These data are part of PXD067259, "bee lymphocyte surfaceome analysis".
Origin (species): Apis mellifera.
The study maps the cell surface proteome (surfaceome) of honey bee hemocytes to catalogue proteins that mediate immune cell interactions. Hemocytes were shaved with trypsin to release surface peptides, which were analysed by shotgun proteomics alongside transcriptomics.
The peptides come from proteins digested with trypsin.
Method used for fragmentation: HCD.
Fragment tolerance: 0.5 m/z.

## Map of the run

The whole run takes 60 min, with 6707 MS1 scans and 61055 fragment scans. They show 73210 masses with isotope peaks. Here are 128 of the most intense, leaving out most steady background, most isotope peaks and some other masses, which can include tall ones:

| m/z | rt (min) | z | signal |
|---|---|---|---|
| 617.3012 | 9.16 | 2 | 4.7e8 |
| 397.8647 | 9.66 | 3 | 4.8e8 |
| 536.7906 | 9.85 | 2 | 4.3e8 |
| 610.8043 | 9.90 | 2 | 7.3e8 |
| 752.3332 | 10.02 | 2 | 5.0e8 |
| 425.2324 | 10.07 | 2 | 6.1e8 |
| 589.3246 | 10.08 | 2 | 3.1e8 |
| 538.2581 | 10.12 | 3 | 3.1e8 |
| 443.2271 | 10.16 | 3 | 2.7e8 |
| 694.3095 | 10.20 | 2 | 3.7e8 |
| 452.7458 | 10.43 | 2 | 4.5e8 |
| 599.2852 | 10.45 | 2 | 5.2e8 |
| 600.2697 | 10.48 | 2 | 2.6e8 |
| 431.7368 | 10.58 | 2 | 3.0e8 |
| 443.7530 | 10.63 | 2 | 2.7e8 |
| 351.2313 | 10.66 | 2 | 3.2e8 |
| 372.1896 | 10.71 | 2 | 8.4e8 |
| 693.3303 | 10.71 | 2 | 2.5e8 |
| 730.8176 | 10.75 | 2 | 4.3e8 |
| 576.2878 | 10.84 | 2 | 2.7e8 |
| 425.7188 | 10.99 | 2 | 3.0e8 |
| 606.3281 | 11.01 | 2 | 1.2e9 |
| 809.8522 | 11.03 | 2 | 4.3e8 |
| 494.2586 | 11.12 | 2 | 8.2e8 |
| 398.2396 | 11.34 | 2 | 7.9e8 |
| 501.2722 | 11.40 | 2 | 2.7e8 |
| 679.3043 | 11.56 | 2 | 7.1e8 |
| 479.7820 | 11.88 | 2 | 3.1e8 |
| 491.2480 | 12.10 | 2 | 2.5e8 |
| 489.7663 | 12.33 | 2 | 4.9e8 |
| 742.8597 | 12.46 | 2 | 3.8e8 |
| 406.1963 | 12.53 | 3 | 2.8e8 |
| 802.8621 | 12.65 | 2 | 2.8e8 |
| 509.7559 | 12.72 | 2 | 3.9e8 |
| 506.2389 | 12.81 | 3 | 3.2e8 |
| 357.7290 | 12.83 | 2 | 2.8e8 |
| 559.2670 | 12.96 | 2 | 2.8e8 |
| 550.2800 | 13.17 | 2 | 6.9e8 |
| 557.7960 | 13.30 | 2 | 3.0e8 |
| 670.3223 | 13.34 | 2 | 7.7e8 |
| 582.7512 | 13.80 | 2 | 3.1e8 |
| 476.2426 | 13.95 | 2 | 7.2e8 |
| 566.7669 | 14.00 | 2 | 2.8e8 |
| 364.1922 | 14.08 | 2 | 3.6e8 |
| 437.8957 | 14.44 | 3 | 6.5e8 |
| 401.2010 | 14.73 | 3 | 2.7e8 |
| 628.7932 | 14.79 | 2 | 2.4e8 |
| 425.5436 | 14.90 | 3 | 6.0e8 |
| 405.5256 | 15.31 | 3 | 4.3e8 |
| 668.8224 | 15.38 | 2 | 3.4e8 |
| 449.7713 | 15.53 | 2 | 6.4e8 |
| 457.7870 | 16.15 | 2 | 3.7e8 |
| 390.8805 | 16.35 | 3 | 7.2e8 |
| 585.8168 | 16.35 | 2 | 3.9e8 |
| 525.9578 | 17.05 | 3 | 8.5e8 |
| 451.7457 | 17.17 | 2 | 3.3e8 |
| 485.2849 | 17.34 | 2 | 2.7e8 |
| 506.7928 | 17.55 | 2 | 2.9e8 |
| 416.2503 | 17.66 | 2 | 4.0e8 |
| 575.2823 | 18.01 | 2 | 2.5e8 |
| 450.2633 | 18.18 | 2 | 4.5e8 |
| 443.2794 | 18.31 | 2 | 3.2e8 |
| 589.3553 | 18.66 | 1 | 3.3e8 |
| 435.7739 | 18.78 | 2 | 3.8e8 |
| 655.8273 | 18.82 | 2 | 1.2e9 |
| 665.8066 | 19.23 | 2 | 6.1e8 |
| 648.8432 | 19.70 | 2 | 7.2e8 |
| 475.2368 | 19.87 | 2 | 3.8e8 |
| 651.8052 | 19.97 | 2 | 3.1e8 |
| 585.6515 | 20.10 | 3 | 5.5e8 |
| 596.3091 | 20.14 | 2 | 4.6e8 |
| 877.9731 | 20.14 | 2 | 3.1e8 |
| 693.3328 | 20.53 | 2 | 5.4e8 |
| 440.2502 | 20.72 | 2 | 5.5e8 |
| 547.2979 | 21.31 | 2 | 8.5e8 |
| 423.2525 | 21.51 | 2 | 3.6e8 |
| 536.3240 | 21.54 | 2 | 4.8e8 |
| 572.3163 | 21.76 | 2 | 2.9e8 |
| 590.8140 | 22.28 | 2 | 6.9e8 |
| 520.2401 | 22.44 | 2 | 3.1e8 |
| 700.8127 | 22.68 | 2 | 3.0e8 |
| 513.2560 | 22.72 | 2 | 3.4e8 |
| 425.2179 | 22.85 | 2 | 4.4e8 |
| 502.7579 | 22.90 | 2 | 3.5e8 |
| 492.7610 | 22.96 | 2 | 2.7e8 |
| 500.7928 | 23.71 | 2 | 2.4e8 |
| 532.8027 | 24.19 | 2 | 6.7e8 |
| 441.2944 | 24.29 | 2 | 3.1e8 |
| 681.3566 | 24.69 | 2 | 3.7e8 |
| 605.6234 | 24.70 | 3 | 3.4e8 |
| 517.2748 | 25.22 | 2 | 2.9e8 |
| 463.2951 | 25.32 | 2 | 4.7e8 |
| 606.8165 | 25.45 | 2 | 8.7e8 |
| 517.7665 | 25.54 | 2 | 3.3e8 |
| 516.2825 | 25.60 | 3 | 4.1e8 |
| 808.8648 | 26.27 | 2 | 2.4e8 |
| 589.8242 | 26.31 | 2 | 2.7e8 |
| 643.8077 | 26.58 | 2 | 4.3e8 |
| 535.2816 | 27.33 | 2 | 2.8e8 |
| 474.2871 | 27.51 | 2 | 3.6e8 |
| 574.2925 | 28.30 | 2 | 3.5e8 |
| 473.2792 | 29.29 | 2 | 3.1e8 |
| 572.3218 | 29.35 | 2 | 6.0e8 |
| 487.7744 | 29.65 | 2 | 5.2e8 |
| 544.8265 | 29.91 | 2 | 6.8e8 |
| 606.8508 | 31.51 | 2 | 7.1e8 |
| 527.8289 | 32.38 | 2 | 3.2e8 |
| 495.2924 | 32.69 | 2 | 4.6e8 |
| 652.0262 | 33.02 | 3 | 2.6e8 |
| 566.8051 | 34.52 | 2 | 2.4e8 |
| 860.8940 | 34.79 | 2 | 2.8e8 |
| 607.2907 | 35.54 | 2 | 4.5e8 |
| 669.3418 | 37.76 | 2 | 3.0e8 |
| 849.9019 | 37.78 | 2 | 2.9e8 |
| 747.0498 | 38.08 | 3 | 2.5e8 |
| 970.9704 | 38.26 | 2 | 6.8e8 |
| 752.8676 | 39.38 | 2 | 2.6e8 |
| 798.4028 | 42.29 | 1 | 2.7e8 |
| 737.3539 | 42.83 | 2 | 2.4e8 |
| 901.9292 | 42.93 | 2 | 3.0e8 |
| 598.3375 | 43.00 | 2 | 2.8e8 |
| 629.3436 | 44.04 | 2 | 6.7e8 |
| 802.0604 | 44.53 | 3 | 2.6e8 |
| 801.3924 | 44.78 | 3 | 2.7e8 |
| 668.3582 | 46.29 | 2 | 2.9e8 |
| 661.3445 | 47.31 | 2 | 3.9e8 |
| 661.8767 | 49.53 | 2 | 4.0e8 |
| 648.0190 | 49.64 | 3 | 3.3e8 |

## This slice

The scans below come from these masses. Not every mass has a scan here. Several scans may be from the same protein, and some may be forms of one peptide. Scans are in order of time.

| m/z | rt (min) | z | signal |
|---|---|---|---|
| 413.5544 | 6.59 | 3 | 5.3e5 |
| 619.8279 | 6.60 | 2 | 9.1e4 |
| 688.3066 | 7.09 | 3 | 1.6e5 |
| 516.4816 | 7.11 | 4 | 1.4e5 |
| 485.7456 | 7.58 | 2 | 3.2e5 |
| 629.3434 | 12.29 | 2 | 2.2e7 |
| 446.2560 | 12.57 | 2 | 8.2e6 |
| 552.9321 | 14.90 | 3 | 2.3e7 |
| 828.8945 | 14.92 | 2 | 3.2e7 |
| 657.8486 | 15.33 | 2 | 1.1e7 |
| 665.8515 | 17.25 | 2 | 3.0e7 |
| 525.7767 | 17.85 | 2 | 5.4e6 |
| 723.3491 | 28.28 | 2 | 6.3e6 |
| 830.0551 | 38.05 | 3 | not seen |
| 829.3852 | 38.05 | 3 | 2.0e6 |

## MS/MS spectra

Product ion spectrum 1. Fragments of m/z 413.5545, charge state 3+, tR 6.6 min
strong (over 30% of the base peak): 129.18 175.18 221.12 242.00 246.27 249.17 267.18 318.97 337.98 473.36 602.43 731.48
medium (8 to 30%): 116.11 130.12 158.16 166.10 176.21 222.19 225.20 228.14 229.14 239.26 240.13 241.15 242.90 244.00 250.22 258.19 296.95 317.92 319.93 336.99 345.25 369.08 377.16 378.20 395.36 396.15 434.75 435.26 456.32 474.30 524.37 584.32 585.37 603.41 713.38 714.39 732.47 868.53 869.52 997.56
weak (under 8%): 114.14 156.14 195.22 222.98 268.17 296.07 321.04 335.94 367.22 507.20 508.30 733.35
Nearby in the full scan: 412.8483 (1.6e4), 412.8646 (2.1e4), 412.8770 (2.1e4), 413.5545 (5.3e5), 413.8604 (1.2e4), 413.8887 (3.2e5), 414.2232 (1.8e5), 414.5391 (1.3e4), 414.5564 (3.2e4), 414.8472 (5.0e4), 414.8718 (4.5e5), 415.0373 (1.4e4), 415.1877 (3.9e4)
Leading candidate: LKEHEEQVAR (near certain, 99%)
Protein: Stress response protein NST1 isoform X2 (LOC552651, A0A7M7RDI9)
Identified fragments:
  158.16 y1-NH3
  175.18 y1
  225.20 b2-NH3
  246.27 y2
  318.97 b5^2
  345.25 y3
  434.75 y7^2
  456.32 y4-NH3
  473.36 y4
  474.30 y4 13C
  508.30 b4
  602.43 y5
  603.41 y5 13C
  714.39 y6-NH3
  731.48 y6
  732.47 y6 13C
  868.53 y7
  869.52 y7 13C
  997.56 y8

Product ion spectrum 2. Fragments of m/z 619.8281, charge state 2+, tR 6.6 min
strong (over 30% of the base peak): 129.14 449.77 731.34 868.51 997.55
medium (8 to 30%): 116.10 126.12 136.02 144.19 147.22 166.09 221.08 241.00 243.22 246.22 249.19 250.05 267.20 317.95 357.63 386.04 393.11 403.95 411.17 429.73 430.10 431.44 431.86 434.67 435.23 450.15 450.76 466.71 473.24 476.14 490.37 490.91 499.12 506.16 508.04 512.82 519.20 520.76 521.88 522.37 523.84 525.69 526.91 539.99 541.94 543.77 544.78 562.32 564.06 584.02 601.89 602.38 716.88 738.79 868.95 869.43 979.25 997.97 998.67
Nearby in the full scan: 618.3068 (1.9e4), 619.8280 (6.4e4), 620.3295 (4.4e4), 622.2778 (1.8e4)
The same neutral mass as scan 1, at another charge and at about the same time. Recurring here: scan 1's y2, y4, y5, y6, y7 and y8.
Leading candidate: LKEHEEQVAR (near certain, 99%)
Protein: Stress response protein NST1 isoform X2 (LOC552651, A0A7M7RDI9)
Identified fragments:
  246.22 y2
  473.24 y4
  490.37 b4-H2O
  602.38 y5
  731.34 y6
  868.51 y7
  997.55 y8

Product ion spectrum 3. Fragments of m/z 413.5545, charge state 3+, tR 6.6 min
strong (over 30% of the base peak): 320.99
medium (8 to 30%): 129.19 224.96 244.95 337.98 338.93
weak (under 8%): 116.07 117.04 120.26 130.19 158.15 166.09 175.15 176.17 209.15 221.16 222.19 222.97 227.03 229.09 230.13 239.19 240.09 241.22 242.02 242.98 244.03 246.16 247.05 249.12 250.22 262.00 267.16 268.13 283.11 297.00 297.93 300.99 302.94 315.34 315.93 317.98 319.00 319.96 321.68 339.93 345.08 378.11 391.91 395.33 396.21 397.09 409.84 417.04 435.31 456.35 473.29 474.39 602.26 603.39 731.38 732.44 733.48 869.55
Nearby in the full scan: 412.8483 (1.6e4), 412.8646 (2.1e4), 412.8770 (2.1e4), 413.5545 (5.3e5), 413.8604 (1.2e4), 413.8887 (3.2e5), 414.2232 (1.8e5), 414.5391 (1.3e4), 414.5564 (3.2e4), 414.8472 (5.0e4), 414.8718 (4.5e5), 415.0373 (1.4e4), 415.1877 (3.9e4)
Same precursor as scan 1 and at about the same time. Recurring here: that scan's y1, y3 and y6.
Leading candidate: LKEHEEQVAR (very likely, 90%)
Protein: Stress response protein NST1 isoform X2 (LOC552651, A0A7M7RDI9)
Identified fragments:
  175.15 y1
  224.96 b2-NH3
  229.09 y2-NH3
  242.02 b2
  345.08 y3
  731.38 y6

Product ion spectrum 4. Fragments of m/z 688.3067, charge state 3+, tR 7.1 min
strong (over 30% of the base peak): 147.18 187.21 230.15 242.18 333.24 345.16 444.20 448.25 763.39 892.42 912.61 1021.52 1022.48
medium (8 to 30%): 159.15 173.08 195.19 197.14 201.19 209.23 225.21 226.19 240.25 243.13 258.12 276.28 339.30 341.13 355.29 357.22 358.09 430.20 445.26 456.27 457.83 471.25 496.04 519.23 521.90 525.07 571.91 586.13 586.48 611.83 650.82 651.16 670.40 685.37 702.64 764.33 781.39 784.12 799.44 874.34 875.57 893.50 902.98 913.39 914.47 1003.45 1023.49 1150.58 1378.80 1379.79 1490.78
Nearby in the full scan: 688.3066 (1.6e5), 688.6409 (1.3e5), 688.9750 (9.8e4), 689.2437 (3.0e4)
Leading candidate: LKDNDVNDKEEGEEDGEK (near certain, 99%)
Protein: Zinc finger CCCH domain-containing protein 18 (409497, A0A7M7GU70)
Identified fragments:
  147.18 y1
  242.18 b2
  258.12 y2-H2O
  276.28 y2
  333.24 y3
  339.30 b3-H2O
  357.22 b3
  430.20 y4-H2O
  448.25 y4
  457.83 b8^2
  471.25 b4
  521.90 b9^2
  586.48 b10^2 or b5
  651.16 b11^2
  670.40 b12-H2O^2
  685.37 b6
  763.39 y7
  764.33 y7 13C
  781.39 b7-H2O
  799.44 b7
  874.34 y8-H2O
  892.42 y8
  893.50 y8 13C
  1003.45 y9-H2O
  1021.52 y9

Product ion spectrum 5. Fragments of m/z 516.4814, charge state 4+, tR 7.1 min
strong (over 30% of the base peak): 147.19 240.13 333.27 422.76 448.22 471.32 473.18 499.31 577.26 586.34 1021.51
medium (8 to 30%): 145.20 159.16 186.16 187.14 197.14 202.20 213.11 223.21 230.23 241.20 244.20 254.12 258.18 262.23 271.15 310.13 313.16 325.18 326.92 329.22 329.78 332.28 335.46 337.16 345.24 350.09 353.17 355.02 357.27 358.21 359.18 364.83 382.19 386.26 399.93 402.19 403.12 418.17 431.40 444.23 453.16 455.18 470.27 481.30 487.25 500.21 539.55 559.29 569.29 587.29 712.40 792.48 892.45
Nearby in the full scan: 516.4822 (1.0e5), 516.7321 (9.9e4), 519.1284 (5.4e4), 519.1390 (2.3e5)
The same neutral mass as scan 4, at another charge and at about the same time. The peaks in common include scan 4's b3, b4, y1, y3, y4, y8 and y9.
Leading candidate: LKDNDVNDKEEGEEDGEK (near certain, 99%)
Protein: Zinc finger CCCH domain-containing protein 18 (409497, A0A7M7GU70)
Identified fragments:
  147.19 y1
  258.18 y2-H2O
  329.22 a3
  333.27 y3
  357.27 b3
  382.19 y7^2
  448.22 y4
  471.32 b4
  559.29 y5-H2O
  569.29 b5-NH3
  577.26 y5
  586.34 b5 or b10^2
  892.45 y8
  1021.51 y9

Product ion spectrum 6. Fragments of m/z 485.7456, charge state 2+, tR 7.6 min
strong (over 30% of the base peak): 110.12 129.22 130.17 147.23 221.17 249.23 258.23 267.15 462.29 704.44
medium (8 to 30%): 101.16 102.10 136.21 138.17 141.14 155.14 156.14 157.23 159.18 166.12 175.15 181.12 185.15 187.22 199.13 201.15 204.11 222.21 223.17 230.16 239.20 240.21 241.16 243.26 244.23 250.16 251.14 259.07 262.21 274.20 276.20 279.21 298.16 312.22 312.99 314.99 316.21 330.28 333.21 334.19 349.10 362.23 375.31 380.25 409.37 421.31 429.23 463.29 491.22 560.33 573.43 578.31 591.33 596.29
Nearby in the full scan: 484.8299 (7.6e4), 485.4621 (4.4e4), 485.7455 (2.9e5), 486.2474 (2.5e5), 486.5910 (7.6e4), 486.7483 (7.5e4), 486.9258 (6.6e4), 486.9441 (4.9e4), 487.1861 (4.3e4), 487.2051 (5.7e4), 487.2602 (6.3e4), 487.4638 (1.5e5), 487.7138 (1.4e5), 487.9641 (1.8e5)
Leading candidate: EHLESVEK (near certain, 99%)
Protein: Stress response protein NST1 isoform X2 (LOC552651, A0A7M7RDI9)
Identified fragments:
  102.10 a1
  110.12 H immonium
  129.22 y1-H2O
  130.17 y1-NH3
  147.23 y1
  239.20 a2
  249.23 b2-H2O
  258.23 y2-H2O
  267.15 b2
  276.20 y2
  362.23 b3-H2O
  375.31 y3
  380.25 b3
  421.31 y7^2
  462.29 y4
  491.22 b4-H2O
  578.31 b5-H2O
  591.33 y5
  596.29 b5
  704.44 y6

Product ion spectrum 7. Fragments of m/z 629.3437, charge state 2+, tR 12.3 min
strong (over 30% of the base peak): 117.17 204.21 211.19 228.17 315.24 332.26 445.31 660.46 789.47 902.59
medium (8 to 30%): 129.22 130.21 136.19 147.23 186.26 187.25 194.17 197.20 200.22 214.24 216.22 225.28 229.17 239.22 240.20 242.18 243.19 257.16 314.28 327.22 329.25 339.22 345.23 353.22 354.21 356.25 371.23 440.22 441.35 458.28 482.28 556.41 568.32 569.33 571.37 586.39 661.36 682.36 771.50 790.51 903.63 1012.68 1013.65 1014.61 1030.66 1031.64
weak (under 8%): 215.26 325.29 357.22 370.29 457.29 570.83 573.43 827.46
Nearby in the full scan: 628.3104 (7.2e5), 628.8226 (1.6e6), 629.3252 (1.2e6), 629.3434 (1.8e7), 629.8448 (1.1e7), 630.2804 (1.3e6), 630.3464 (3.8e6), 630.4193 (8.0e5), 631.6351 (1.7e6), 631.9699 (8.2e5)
Leading candidate: VQQLESQIQGK (near certain, 99%)
Protein: Stress response protein NST1 isoform X2 (LOC552651, A0A7M7RDI9)
Identified fragments:
  129.22 y1-H2O
  147.23 y1
  186.26 y2-H2O
  200.22 a2
  204.21 y2
  211.19 b2-NH3
  228.17 b2
  314.28 y3-H2O
  315.24 y3-NH3
  332.26 y3
  339.22 b3-NH3
  356.25 b3
  357.22 b3 13C
  445.31 y4
  556.41 y5-NH3
  570.83 y10-H2O^2
  573.43 y5
  660.46 y6
  661.36 y6 13C
  771.50 y7-H2O
  789.47 y7
  790.51 y7 13C
  902.59 y8
  903.63 y8 13C
  1030.66 y9
  1031.64 y9 13C

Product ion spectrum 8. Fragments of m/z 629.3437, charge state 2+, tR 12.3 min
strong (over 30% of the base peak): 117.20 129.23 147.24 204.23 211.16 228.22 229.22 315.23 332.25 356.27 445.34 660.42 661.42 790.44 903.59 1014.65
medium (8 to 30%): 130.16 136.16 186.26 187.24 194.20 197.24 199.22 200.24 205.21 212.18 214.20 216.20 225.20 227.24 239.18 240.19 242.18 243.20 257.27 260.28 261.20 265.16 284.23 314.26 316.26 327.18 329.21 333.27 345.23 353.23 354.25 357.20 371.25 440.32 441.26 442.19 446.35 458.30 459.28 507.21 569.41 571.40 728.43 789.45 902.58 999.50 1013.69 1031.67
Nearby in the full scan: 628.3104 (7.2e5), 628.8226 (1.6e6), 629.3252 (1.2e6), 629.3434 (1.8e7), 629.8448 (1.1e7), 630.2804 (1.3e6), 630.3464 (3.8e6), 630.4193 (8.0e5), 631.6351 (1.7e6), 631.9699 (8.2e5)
Same precursor as scan 7 and at about the same time. Shared peaks include scan 7's b3, y1, y2, y3, y4, y6, y7 and y8.
Leading candidate: VQQLESQIQGK (near certain, 99%)
Protein: Stress response protein NST1 isoform X2 (LOC552651, A0A7M7RDI9)
Identified fragments:
  129.23 y1-H2O
  147.24 y1
  186.26 y2-H2O
  200.24 a2
  204.23 y2
  211.16 b2-NH3
  228.22 b2
  314.26 y3-H2O
  315.23 y3-NH3
  332.25 y3
  356.27 b3
  441.26 a4
  445.34 y4
  660.42 y6
  789.45 y7
  902.58 y8

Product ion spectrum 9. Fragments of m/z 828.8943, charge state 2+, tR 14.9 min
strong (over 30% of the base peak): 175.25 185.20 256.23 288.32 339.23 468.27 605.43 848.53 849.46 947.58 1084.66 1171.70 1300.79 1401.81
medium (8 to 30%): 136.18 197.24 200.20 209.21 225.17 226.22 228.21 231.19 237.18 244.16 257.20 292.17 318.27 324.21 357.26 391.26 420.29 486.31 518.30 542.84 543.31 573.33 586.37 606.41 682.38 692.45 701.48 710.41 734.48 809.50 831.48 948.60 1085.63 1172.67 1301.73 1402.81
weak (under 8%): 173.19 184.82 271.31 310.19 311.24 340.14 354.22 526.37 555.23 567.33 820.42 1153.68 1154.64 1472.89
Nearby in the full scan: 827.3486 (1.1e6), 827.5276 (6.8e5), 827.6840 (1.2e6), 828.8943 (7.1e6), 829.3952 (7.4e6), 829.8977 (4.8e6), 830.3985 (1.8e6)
Leading candidate: [Acetyl]-AAATESHVNESTEIR (near certain, 99%)
Protein: Stress response protein NST1 isoform X2 (LOC552651, A0A7M7RDI9)
Identified fragments:
  175.25 y1
  185.20 b2
  228.21 a3
  256.23 b3
  271.31 y2-NH3
  288.32 y2
  339.23 b4-H2O
  357.26 b4
  468.27 b5-H2O
  486.31 b5
  518.30 y4
  542.84 y9^2
  555.23 b6-H2O
  573.33 b6
  586.37 y10^2
  605.43 y5
  606.41 y5 13C
  682.38 a7
  692.45 b7-H2O
  701.48 y12^2
  710.41 b7
  734.48 y6
  809.50 b8
  831.48 y7-NH3
  848.53 y7
  849.46 y7 13C
  947.58 y8
  948.60 y8 13C
  1084.66 y9
  1085.63 y9 13C
  1153.68 y10-H2O
  1154.64 y10-NH3
  1171.70 y10
  1172.67 y10 13C
  1300.79 y11
  1301.73 y11 13C
  1401.81 y12
  1402.81 y12 13C
  1472.89 y13

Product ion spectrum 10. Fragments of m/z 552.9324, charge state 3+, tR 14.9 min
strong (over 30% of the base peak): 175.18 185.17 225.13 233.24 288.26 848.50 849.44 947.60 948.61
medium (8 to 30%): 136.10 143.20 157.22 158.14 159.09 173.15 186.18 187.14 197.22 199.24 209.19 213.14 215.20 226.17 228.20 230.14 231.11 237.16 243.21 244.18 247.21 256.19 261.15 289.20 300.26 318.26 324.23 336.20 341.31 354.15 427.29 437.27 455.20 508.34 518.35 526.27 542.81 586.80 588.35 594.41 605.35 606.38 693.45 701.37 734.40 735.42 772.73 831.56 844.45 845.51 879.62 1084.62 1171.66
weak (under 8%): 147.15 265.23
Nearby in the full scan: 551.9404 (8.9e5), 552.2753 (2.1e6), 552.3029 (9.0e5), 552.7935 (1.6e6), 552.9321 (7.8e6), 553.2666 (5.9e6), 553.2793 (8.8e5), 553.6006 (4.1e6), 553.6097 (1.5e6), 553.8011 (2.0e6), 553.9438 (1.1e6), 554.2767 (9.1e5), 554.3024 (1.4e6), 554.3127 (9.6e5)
Same neutral mass as scan 9, at another charge and at about the same time. Recurring here: that scan's y5, y6, y7, y8, y9, y9^2, y10 and y12^2.
Leading candidate: [Acetyl]-AAATESHVNESTEIR (near certain, 99%)
Protein: Stress response protein NST1 isoform X2 (LOC552651, A0A7M7RDI9)
Identified fragments:
  157.22 a2 or y1-H2O
  175.18 y1
  185.17 b2
  209.19 y3^2
  228.20 a3
  256.19 b3
  288.26 y2
  518.35 y4
  542.81 y9^2
  588.35 y5-NH3
  605.35 y5
  606.38 y5 13C
  701.37 y12^2
  734.40 y6
  735.42 y6 13C
  772.73 y14^2
  848.50 y7
  849.44 y7 13C
  947.60 y8
  948.61 y8 13C
  1084.62 y9
  1171.66 y10

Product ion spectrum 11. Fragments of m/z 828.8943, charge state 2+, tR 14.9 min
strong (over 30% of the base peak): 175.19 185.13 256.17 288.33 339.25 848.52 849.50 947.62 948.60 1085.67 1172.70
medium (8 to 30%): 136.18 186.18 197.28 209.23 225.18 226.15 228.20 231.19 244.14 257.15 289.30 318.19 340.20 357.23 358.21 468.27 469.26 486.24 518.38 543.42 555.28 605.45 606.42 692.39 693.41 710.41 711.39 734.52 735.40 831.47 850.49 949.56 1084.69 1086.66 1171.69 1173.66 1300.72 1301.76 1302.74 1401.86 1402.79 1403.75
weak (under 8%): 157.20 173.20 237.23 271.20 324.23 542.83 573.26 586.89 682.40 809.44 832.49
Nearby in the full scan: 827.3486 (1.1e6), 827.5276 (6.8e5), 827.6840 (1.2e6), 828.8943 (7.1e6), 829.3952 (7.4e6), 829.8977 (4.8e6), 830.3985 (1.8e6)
Same precursor as scan 9 and at about the same time. The peaks in common include scan 9's y6, y7, y8, y9, y9^2, y10, y11 and y12.
Leading candidate: [Acetyl]-AAATESHVNESTEIR (near certain, 99%)
Protein: Stress response protein NST1 isoform X2 (LOC552651, A0A7M7RDI9)
Identified fragments:
  175.19 y1
  185.13 b2
  228.20 a3
  256.17 b3
  271.20 y2-NH3
  288.33 y2
  339.25 b4-H2O
  357.23 b4
  358.21 b4 13C
  468.27 b5-H2O
  486.24 b5
  518.38 y4
  542.83 y9^2
  555.28 b6-H2O
  573.26 b6
  605.45 y5
  682.40 a7
  692.39 b7-H2O
  710.41 b7
  734.52 y6
  809.44 b8
  831.47 y7-NH3
  848.52 y7
  947.62 y8
  1084.69 y9
  1171.69 y10
  1300.72 y11
  1401.86 y12

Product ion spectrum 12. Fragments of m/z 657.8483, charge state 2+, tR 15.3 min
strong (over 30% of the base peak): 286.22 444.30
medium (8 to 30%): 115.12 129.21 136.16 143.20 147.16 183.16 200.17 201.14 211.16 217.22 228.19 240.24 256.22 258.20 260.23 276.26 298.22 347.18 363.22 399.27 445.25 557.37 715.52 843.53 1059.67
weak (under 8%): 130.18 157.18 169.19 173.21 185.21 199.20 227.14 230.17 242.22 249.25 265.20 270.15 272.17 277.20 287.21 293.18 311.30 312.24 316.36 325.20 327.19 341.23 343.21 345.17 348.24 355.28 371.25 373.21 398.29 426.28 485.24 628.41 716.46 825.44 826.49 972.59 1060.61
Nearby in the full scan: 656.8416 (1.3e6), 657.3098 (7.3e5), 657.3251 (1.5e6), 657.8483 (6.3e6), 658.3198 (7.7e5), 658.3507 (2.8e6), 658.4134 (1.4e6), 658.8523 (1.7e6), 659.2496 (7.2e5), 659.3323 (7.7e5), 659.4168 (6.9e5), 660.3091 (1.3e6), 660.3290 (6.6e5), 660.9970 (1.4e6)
Leading candidate: AALSEQSALPAEK (near certain, 99%)
Protein: Stress response protein NST1 isoform X2 (LOC552651, A0A7M7RDI9)
Identified fragments:
  115.12 a2
  129.21 y1-H2O
  143.20 b2
  147.16 y1
  228.19 a3
  256.22 b3
  258.20 y2-H2O
  276.26 y2
  325.20 b4-H2O
  343.21 b4
  347.18 y3
  426.28 y4-H2O
  444.30 y4
  445.25 y4 13C
  557.37 y5
  628.41 y6
  715.52 y7
  716.46 y7 13C
  825.44 y8-H2O
  826.49 y8-NH3
  843.53 y8
  972.59 y9
  1059.67 y10
  1060.61 y10 13C

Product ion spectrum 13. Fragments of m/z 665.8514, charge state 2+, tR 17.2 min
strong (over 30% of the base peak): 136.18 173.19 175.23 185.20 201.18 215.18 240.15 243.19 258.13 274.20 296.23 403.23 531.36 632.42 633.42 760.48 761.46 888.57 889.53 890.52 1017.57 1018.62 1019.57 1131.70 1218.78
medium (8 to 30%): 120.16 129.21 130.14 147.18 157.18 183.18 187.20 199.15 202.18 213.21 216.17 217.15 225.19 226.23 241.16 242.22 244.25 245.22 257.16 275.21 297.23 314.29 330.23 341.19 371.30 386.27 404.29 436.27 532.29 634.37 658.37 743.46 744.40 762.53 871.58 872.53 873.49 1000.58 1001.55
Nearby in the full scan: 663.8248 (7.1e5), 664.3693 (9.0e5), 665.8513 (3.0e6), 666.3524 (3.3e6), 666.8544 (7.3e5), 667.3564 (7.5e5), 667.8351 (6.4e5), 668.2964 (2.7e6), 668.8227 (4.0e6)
Leading candidate: LSLEQQTQEVR (near certain, 99%)
Protein: Stress response protein NST1 isoform X2 (LOC552651, A0A7M7RDI9)
Identified fragments:
  157.18 y1-H2O
  173.19 a2
  175.23 y1
  183.18 b2-H2O
  201.18 b2
  257.16 y2-NH3
  274.20 y2
  296.23 b3-H2O
  314.29 b3
  386.27 y3-NH3
  403.23 y3
  531.36 y4
  632.42 y5
  743.46 y6-NH3
  760.48 y6
  888.57 y7
  1000.58 y8-NH3
  1001.55 y8-NH3 13C
  1017.57 y8

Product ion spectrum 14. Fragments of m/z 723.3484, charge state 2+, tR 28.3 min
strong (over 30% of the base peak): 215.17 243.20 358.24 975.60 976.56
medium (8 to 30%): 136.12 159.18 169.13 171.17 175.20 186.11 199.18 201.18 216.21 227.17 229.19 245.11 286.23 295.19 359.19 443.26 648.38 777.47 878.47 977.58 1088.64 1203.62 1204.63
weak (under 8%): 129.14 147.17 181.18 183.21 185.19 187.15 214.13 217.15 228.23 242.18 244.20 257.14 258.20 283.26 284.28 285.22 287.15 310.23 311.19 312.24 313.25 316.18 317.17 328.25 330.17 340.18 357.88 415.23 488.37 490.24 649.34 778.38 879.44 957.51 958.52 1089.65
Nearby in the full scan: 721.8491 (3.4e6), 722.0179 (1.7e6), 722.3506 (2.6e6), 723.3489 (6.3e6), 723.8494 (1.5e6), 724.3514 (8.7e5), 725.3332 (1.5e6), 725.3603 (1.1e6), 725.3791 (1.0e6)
Leading candidate: IEDLPTESAWER (near certain, 99%)
Protein: Zinc finger CCCH domain-containing protein 18 (409497, A0A7M7GU70)
Identified fragments:
  159.18 W immonium
  175.20 y1
  215.17 a2
  243.20 b2
  286.23 y2-H2O
  330.17 a3
  340.18 b3-H2O
  358.24 b3
  359.19 b3 13C
  443.26 a4
  488.37 y8^2
  490.24 y3
  648.38 y5
  649.34 y5 13C
  777.47 y6
  778.38 y6 13C
  878.47 y7
  879.44 y7 13C
  957.51 y8-H2O
  975.60 y8
  976.56 y8 13C
  1088.64 y9
  1089.65 y9 13C
  1203.62 y10
  1204.63 y10 13C

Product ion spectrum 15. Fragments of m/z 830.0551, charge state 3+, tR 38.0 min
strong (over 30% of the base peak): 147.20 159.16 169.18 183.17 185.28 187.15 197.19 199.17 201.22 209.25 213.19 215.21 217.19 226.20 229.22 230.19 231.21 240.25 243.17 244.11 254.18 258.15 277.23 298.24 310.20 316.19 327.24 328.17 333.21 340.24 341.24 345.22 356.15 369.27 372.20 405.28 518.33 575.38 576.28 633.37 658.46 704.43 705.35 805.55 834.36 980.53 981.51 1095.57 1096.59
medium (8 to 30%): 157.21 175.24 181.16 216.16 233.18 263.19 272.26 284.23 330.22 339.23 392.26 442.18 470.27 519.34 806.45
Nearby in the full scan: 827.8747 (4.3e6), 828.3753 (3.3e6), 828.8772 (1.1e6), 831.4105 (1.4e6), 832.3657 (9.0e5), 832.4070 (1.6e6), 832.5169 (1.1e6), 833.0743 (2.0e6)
Leading candidate: HAPVGLTEESEQLDFEADGQWK isolated at M+2 (near certain, 99%)
Protein: Zinc finger CCCH domain-containing protein 18 (409497, A0A7M7GU70)
Identified fragments:
  147.20 y1
  159.16 W immonium
  181.16 a2
  209.25 b2
  333.21 y2
  405.28 b4
  518.33 y4
  519.34 y4 13C
  575.38 b6
  576.28 b6 13C
  633.37 y5
  658.46 b7-H2O
  704.43 y6
  805.55 b8
  980.53 y8
  981.51 y8 13C
  1095.57 y9

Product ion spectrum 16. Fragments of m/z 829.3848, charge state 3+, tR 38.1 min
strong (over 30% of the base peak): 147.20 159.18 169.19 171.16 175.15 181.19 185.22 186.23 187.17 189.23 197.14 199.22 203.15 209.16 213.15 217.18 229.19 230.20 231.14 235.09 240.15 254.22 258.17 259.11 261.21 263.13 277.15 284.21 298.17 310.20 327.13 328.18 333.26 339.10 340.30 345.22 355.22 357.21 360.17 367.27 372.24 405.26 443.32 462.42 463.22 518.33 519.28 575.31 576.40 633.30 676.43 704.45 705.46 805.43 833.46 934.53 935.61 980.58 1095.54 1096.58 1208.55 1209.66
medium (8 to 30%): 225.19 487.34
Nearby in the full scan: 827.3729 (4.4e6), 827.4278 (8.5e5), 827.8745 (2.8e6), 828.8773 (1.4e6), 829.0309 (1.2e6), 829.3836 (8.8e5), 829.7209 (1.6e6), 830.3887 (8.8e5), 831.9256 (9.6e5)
Leading candidate: HAPVGLTEESEQLDFEADGQWK (near certain, 99%)
Protein: Zinc finger CCCH domain-containing protein 18 (409497, A0A7M7GU70)
Identified fragments:
  147.20 y1
  159.18 W immonium
  181.19 a2
  203.15 b4^2
  209.16 b2
  333.26 y2
  405.26 b4
  443.32 y3-H2O
  518.33 y4
  519.28 y4 13C
  575.31 b6
  633.30 y5
  676.43 b7
  704.45 y6
  705.46 y6 13C
  805.43 b8
  833.46 y7
  934.53 b9
  935.61 b9 13C
  980.58 y8
  1095.54 y9
  1096.58 y9 13C
  1208.55 y10
  1209.66 y10 13C

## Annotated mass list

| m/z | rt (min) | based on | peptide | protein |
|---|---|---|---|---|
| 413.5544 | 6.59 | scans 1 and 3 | LKEHEEQVAR | Stress response protein NST1 isoform X2 (A0A7M7RDI9) |
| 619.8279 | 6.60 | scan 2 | LKEHEEQVAR | Stress response protein NST1 isoform X2 (A0A7M7RDI9) |
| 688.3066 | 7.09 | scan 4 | LKDNDVNDKEEGEEDGEK | Zinc finger CCCH domain-containing protein 18 (A0A7M7GU70) |
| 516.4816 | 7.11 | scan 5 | LKDNDVNDKEEGEEDGEK | Zinc finger CCCH domain-containing protein 18 (A0A7M7GU70) |
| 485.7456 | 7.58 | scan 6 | EHLESVEK | Stress response protein NST1 isoform X2 (A0A7M7RDI9) |
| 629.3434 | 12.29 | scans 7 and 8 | VQQLESQIQGK | Stress response protein NST1 isoform X2 (A0A7M7RDI9) |
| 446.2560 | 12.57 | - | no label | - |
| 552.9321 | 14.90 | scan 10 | [Acetyl]-AAATESHVNESTEIR | Stress response protein NST1 isoform X2 (A0A7M7RDI9) |
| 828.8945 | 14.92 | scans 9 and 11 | [Acetyl]-AAATESHVNESTEIR | Stress response protein NST1 isoform X2 (A0A7M7RDI9) |
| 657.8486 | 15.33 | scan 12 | AALSEQSALPAEK | Stress response protein NST1 isoform X2 (A0A7M7RDI9) |
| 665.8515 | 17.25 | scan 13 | LSLEQQTQEVR | Stress response protein NST1 isoform X2 (A0A7M7RDI9) |
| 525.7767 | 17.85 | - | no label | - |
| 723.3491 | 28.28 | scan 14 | IEDLPTESAWER | Zinc finger CCCH domain-containing protein 18 (A0A7M7GU70) |
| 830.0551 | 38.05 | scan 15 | HAPVGLTEESEQLDFEADGQWK isolated at M+2 | Zinc finger CCCH domain-containing protein 18 (A0A7M7GU70) |
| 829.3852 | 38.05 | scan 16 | HAPVGLTEESEQLDFEADGQWK | Zinc finger CCCH domain-containing protein 18 (A0A7M7GU70) |

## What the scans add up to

- Scans 1, 2, 3, 6, 7, 8, 9, 10, 11, 12 and 13: 6 peptides of Stress response protein NST1 isoform X2 (LOC552651, A0A7M7RDI9). These scans cover residues 2-16, 129-136, 139-149, 174-183, 192-202 and 287-299 of its 305 residues.
- Scans 4, 5, 14, 15 and 16: 3 peptides of Zinc finger CCCH domain-containing protein 18 (409497, A0A7M7GU70). These scans cover residues 309-330, 364-381 and 482-493 of its 983 residues.